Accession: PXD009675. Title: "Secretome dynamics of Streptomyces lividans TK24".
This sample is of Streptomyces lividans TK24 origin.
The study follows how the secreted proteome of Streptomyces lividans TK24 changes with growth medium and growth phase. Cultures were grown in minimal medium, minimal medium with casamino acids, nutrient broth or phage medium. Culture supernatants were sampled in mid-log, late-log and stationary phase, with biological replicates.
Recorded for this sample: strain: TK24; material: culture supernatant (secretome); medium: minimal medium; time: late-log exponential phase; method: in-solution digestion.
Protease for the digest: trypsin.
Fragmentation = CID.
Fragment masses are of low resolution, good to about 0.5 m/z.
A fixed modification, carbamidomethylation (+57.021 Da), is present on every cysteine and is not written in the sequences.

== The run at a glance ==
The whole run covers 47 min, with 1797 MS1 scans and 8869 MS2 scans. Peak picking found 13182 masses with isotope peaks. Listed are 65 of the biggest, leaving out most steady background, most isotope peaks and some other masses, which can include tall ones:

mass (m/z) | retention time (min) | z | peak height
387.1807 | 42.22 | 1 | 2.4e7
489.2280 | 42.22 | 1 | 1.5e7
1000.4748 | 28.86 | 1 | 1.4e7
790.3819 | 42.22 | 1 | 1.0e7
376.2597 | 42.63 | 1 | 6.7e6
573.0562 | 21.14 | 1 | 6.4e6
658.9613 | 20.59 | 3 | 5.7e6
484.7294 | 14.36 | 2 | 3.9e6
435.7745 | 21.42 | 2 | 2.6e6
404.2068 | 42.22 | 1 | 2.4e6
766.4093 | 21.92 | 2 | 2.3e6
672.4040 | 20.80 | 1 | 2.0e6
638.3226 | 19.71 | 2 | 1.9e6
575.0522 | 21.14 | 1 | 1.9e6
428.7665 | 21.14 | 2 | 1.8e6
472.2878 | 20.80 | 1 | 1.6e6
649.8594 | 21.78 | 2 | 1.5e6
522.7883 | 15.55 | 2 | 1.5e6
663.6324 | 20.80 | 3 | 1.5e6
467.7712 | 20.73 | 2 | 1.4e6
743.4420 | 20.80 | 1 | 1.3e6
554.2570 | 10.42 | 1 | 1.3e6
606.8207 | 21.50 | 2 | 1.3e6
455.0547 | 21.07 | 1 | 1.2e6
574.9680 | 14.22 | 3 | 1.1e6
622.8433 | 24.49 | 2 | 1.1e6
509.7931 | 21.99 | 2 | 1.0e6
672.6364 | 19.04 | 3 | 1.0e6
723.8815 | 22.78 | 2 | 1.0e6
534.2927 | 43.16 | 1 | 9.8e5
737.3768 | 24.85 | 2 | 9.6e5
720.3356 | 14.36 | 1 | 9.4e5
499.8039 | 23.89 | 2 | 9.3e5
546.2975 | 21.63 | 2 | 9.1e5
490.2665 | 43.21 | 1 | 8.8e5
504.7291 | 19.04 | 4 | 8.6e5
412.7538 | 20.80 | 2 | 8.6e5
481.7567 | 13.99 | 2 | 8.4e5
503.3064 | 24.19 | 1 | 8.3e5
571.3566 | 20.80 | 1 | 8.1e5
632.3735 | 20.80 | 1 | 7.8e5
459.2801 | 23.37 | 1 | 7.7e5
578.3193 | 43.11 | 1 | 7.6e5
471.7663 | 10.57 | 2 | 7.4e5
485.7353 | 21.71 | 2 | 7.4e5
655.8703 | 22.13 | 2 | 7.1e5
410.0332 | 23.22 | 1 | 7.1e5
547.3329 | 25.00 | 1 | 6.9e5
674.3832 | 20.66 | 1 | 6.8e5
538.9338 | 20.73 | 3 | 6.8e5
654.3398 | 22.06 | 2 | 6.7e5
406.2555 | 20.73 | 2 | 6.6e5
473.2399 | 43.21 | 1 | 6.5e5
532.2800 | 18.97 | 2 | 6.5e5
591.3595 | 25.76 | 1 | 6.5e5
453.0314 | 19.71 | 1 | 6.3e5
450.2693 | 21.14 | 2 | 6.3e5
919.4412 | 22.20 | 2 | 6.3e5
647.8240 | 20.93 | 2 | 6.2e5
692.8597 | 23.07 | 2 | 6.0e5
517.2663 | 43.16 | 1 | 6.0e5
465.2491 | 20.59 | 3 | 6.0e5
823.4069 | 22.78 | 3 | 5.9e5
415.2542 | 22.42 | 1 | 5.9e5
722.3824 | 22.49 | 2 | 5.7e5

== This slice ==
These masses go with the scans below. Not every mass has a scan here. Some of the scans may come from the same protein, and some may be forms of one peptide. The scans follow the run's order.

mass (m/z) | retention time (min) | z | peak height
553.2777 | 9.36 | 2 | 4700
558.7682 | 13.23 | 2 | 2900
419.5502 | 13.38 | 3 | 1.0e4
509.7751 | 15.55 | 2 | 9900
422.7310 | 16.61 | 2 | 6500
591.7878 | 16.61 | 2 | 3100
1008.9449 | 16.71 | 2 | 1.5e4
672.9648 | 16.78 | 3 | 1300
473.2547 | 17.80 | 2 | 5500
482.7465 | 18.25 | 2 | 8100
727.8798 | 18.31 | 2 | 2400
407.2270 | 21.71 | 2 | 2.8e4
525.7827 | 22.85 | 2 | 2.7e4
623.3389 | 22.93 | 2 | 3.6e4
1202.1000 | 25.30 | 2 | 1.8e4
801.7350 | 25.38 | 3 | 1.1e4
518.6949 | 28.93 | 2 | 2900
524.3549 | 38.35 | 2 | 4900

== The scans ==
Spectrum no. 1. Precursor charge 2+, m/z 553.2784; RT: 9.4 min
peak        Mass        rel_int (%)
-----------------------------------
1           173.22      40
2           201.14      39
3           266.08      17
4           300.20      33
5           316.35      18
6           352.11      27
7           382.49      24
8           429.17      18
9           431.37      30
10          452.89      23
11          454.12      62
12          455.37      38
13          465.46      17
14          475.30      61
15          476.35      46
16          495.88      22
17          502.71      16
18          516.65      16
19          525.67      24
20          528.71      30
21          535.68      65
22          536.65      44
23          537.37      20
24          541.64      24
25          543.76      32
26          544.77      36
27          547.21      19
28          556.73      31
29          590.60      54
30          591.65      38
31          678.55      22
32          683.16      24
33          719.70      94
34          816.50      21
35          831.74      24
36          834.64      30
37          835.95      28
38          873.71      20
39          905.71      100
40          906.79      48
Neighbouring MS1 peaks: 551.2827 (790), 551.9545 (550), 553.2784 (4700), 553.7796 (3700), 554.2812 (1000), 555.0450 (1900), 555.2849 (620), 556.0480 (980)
Assigned peaks:
y4: 475.30
y5 +D: 590.60
y6 +E: 719.70
y7 +D: 834.64
y8 +A: 905.71
b2 +SL: 201.14
b5 +ADE: 516.65
a2: 173.22
precursor-H2O(2+): 544.77
y8 iso1: 906.79
Assignment: SLADEDKATR (0.99)
Protein: Lipoprotein (SLIV_15080, A0ABN4DSK6)

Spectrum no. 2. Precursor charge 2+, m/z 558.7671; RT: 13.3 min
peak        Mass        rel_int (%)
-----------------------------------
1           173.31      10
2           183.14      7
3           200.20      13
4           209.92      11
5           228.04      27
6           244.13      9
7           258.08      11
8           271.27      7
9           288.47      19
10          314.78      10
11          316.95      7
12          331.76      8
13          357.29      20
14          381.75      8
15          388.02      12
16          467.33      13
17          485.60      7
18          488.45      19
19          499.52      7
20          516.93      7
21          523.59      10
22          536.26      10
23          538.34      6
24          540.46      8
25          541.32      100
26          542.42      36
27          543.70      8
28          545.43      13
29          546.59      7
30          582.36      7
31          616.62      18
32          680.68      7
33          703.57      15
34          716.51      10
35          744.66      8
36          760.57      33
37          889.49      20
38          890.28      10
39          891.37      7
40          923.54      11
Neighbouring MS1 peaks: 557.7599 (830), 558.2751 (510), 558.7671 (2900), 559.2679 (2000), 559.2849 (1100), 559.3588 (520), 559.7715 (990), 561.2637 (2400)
Assigned peaks:
y4: 488.45
y5 +G: 545.43
y6 +A: 616.62
y7 +S: 703.57
y8 +G: 760.57
y9 +E: 889.49
b3 +NLE: 357.29
b8: 744.66
a2: 200.20
a8: 716.51
Assignment: NLEGSAGDPTR (0.99)
Protein: Secreted protein (SLIV_09995, A0ABN4DNY0)

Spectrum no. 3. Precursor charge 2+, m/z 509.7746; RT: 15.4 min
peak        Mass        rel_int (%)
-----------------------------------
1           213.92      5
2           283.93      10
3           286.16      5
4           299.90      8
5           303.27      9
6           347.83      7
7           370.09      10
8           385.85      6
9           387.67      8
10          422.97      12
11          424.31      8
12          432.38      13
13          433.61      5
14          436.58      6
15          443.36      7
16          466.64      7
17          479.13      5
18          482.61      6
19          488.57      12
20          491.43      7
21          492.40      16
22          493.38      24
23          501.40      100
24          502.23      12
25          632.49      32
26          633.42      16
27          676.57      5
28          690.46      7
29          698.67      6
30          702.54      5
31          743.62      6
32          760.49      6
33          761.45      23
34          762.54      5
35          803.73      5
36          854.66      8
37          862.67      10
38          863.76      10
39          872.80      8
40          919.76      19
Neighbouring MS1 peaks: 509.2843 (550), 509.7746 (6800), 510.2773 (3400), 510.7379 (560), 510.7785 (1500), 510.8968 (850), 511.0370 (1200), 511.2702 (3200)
Assigned peaks:
y3 +GVK: 303.27
y4 +E: 432.38
y6 +TV: 632.49
y7 +E: 761.45
y8 +T: 862.67
y9 +G: 919.76
b5: 488.57
b9: 872.80
y7-H2O: 743.62
y8-H2O(2+): 422.97
b7-H2O: 698.67
b9-H2O: 854.66
y6 iso1: 633.42
y7 iso1: 762.54
Assignment: VGTETVEGVK (0.99)
Protein: Lipoprotein (SLIV_15080, A0ABN4DSK6)

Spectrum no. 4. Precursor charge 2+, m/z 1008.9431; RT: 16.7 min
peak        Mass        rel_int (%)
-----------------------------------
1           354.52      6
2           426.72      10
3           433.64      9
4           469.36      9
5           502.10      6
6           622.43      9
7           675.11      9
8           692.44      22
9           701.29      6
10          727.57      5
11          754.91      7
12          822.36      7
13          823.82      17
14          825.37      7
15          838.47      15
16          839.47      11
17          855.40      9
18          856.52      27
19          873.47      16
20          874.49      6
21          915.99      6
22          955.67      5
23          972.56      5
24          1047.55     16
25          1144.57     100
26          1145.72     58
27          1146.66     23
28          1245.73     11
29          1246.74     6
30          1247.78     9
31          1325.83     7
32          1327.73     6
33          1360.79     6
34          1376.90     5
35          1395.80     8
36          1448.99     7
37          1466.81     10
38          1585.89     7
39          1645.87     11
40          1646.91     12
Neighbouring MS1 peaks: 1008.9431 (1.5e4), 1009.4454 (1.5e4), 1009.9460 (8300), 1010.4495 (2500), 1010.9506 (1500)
Assigned peaks:
y7: 692.44
y10 +PEE: 1047.55
y11 +P: 1144.57
y12 +T: 1245.73
y13 +D: 1360.79
y16 +PTS: 1645.87
y16(2+): 823.82
y18(2+) +NA: 915.99
b5: 469.36
b9: 873.47
b13: 1325.83
b9-H2O: 855.40
b9-NH3: 856.52
b14-NH3: 1395.80
b15-NH3: 1466.81
b9 iso1: 874.49
y11 iso1: 1145.72
y12 iso1: 1246.74
y16 iso1: 1646.91
Assignment: ADNAPTSDTPPEESATGNSR (0.90)
Protein: Secreted protein (SLIV_27710, A0ABN4E061)

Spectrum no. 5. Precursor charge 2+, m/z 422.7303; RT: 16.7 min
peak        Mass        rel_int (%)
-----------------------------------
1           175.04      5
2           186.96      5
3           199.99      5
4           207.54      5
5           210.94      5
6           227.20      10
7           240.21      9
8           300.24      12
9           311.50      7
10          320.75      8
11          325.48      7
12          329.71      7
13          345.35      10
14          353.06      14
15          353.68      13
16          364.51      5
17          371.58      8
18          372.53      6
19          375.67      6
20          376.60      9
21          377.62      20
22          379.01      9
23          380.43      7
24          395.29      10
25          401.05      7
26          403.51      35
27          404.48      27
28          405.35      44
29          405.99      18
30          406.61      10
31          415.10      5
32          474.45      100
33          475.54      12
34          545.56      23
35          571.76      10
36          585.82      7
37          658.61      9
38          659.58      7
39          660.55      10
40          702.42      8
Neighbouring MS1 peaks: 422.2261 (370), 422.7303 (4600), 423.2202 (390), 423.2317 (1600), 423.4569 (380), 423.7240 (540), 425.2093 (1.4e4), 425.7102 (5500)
Assigned peaks:
y3 +VER: 403.51
y4 +A: 474.45
y5 +A: 545.56
y6 +L: 658.61
b3 +ADL: 300.24
b4 +A: 371.58
y4 iso1: 475.54
Assignment: ADLAAVER (0.90); DALAEGLR (0.05)
More than one sequence is compatible with the scan.
Protein: Transaldolase (tal1, A0ABN4DN81)

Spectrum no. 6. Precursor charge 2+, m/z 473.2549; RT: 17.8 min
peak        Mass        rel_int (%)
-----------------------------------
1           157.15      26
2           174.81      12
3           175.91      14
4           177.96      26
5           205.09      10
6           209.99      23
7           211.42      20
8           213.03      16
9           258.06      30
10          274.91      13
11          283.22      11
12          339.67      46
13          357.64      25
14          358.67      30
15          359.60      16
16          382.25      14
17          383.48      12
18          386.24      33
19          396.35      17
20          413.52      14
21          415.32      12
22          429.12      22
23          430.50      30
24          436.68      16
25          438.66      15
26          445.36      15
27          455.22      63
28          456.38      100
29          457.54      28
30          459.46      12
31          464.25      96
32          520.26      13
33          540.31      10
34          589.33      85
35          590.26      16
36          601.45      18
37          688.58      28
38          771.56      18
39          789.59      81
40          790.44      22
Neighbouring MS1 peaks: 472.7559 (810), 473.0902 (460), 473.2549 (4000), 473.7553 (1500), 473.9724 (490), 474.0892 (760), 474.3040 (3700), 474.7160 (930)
Assigned peaks:
y5: 589.33
y6 +V: 688.58
y7 +T: 789.59
b2 +GV: 157.15
b6: 601.45
b8 +AV: 771.56
precursor-H2O(2+): 464.25
y5 iso1: 590.26
y7 iso1: 790.44
Assignment: GVTVDEAVR (0.55)
Protein: Transaldolase (tal1, A0ABN4DN81), if the peptide is right

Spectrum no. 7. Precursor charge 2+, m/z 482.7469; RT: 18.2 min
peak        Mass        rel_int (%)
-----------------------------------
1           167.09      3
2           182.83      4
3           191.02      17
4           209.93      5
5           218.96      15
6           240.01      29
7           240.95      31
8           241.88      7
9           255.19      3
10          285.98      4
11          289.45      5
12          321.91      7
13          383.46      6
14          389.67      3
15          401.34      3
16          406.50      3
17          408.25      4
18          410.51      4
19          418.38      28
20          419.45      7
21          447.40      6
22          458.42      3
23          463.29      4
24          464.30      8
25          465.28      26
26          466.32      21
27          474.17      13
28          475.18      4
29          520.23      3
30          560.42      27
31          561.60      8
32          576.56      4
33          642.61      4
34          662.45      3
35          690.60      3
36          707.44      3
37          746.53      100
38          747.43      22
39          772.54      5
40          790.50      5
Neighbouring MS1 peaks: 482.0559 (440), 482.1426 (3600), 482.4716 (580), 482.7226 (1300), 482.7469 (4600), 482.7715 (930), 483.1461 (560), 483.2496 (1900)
Assigned peaks:
y5: 560.42
y7 +GE: 746.53
y8(2+) +F: 447.40
b2 +AF: 218.96
b8: 790.50
b8-H2O: 772.54
a2: 191.02
precursor-H2O(2+): 474.17
y5 iso1: 561.60
y7 iso1: 747.43
Assignment: AFGEGNTIR (0.98)
Protein: Glycine betaine transport system permease (SLIV_29640, A0ABM5R9M2)

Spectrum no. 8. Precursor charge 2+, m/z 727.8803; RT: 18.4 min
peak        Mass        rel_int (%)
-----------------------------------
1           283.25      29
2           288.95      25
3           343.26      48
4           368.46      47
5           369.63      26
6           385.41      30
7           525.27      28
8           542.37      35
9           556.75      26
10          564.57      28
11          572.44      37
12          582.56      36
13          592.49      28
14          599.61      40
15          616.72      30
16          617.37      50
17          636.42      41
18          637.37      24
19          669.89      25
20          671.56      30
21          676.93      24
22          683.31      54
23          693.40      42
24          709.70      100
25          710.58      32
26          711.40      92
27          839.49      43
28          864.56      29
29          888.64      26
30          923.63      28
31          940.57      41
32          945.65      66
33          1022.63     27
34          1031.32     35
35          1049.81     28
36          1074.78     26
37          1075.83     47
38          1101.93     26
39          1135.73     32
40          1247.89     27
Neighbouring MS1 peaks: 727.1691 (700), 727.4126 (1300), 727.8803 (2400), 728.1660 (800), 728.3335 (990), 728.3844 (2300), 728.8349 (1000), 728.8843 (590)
Assigned peaks:
y10: 888.64
y11 +G: 945.65
y12 +E: 1074.78
y15(2+) +APV: 671.56
b8: 711.40
b10 +GA: 839.49
b11 +T: 940.57
b8-H2O: 693.40
Assignment: LAPVEGGSGATPAEAK (0.90)
Protein: Glycine betaine transport system permease (SLIV_29640, A0ABM5R9M2)

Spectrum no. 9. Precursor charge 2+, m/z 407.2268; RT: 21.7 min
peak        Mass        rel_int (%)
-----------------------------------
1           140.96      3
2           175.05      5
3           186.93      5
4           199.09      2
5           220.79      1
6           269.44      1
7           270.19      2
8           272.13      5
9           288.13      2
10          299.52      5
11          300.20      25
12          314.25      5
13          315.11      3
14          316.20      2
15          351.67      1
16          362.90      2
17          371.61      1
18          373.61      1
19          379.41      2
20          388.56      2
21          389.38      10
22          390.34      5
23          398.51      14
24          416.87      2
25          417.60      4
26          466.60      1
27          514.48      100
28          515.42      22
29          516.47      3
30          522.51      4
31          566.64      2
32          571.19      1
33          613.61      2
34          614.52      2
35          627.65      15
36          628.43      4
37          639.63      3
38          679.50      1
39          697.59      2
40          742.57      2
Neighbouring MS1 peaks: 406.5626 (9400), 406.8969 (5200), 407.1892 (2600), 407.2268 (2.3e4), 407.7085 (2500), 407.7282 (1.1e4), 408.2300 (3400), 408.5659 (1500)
Assigned peaks:
y1 +R: 175.05
y2 +L: 288.13
y4 +PE: 514.48
y5 +L: 627.65
y5(2+): 314.25
b2 +AD: 186.93
b3 +L: 300.20
y2-H2O: 270.19
b4-H2O: 379.41
a3: 272.13
precursor-H2O(2+): 398.51
y4 iso1: 515.42
Assignment: ADLPELR (0.95)
Protein: Protease (SLIV_17590, A0ABM5R2W9)

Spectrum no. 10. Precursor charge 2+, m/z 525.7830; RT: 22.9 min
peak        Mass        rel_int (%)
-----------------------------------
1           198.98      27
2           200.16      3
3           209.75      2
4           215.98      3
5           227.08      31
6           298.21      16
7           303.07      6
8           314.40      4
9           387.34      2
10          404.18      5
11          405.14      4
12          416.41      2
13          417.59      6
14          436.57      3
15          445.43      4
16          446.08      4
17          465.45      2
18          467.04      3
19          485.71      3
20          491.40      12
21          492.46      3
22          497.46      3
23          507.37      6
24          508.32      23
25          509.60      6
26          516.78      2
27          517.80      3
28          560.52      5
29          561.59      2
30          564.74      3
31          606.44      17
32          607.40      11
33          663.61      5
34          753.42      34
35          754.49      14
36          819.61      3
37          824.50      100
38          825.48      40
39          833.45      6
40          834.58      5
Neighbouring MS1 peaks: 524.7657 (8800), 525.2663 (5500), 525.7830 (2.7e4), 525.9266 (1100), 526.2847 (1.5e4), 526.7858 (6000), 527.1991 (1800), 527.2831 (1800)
Assigned peaks:
y4: 404.18
y5 +S: 491.40
y6 +D: 606.44
y7 +F: 753.42
y8 +A: 824.50
b2 +LL: 227.08
b3 +A: 298.21
b4 +F: 445.43
b5 +D: 560.52
b8 +STA: 819.61
y4-NH3: 387.34
y5 iso1: 492.46
b5 iso1: 561.59
y7 iso1: 754.49
y8 iso1: 825.48
Assignment: LLAFDSTAGR (0.99)
Protein: Glyceraldehyde-3-phosphate dehydrogenase (gap1, A0ABM5QUB8)

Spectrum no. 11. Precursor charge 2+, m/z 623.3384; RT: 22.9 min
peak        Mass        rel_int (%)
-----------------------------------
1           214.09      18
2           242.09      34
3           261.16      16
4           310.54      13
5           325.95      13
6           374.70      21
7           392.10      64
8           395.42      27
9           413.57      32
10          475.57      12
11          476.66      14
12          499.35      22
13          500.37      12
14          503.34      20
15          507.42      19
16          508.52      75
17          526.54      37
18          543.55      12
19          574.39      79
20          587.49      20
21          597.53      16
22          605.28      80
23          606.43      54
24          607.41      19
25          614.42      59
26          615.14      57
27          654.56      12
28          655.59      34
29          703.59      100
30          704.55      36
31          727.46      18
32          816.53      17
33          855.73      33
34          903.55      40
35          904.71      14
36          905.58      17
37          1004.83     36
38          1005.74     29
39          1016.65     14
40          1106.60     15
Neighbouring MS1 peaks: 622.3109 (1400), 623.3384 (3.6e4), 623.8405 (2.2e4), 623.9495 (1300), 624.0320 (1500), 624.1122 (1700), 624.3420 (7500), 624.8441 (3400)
Assigned peaks:
y2 +NK: 261.16
y4 +EI: 503.34
y5 +A: 574.39
y6 +E: 703.59
y7 +L: 816.53
y8 +S: 903.55
y9 +T: 1004.83
b2 +QL: 242.09
b5 +TSL: 543.55
b6-H2O: 654.56
a2: 214.09
precursor-H2O(2+): 614.42
y6 iso1: 704.55
y8 iso1: 904.71
y9 iso1: 1005.74
Assignment: QLTSLEAEINK (0.99)
Protein: Glycine betaine transport system permease (SLIV_29640, A0ABM5R9M2)

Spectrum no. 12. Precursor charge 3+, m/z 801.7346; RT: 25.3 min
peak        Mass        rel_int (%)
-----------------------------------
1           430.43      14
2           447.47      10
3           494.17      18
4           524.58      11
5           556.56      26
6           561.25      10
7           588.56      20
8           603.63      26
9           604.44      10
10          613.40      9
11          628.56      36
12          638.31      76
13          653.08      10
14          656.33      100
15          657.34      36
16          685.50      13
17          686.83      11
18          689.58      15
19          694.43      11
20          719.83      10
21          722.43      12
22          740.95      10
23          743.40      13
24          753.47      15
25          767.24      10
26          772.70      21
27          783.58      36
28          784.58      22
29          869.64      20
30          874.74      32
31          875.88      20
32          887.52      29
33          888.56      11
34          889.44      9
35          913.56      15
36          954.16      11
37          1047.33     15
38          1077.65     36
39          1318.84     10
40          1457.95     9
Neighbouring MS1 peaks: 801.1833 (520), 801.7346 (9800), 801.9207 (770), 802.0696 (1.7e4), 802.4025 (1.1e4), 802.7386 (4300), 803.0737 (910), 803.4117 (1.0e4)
Assigned peaks:
y4: 430.43
y6 +GT: 588.56
y7 +T: 689.58
y9 +PT: 887.52
y18(2+): 874.74
b5: 656.33
b6 +P: 753.47
b9 +PLN: 1077.65
y9-H2O: 869.64
b5-H2O: 638.31
b5 iso1: 657.34
y9 iso1: 888.56
Assignment: YYTDLPPLNSPSPAPTTGTPASR (0.90)
Protein: Secreted protein (SLIV_27710, A0ABN4E061)

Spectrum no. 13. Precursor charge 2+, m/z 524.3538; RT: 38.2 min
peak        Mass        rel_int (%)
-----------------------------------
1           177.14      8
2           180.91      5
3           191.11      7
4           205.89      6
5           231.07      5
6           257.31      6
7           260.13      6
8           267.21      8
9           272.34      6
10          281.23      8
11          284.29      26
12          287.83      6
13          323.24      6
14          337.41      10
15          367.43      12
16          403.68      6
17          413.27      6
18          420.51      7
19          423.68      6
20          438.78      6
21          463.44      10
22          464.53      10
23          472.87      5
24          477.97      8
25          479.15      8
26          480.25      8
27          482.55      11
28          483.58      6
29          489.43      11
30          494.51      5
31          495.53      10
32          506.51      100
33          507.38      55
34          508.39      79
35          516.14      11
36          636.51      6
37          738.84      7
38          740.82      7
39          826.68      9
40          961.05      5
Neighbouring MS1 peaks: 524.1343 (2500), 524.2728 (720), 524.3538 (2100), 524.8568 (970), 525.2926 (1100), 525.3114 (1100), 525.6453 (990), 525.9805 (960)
Assigned peaks: none made
Assignment: none found

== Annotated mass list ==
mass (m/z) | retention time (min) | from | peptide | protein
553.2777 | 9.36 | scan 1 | SLADEDKATR | Lipoprotein (A0ABN4DSK6)
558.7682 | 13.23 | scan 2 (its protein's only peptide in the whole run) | NLEGSAGDPTR | Secreted protein (A0ABN4DNY0) (rests on one peptide)
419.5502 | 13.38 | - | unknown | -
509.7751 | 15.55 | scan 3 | VGTETVEGVK | Lipoprotein (A0ABN4DSK6)
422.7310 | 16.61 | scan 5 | ADLAAVER | tal1
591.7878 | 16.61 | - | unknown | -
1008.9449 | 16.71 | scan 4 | ADNAPTSDTPPEESATGNSR | Secreted protein (A0ABN4E061)
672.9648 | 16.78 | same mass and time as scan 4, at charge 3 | ADNAPTSDTPPEESATGNSR | Secreted protein (A0ABN4E061)
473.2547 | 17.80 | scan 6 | GVTVDEAVR (uncertain) | tal1, if the peptide is right
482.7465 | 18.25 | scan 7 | AFGEGNTIR | Glycine betaine transport system permease (A0ABM5R9M2)
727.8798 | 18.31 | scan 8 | LAPVEGGSGATPAEAK | Glycine betaine transport system permease (A0ABM5R9M2)
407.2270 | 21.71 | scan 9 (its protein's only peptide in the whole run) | ADLPELR | Protease (A0ABM5R2W9) (rests on one peptide)
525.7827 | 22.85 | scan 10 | LLAFDSTAGR | gap1
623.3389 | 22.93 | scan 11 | QLTSLEAEINK | Glycine betaine transport system permease (A0ABM5R9M2)
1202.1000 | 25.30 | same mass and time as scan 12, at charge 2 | YYTDLPPLNSPSPAPTTGTPASR | Secreted protein (A0ABN4E061)
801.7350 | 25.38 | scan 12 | YYTDLPPLNSPSPAPTTGTPASR | Secreted protein (A0ABN4E061)
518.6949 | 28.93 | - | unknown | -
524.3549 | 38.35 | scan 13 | unknown | -

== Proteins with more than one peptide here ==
- Scans 1 and 3: 2 peptides of Lipoprotein (SLIV_15080, A0ABN4DSK6). These scans cover residues 168-177 and 193-202 of its 282 residues.
- Scans 4 and 12: 2 peptides of Secreted protein (SLIV_27710, A0ABN4E061). These scans cover residues 45-87 of its 597 residues.
- Scans 7, 8 and 11: 3 peptides of Glycine betaine transport system permease (SLIV_29640, A0ABM5R9M2). These scans cover residues 562-572, 596-611 and 800-808 of its 872 residues.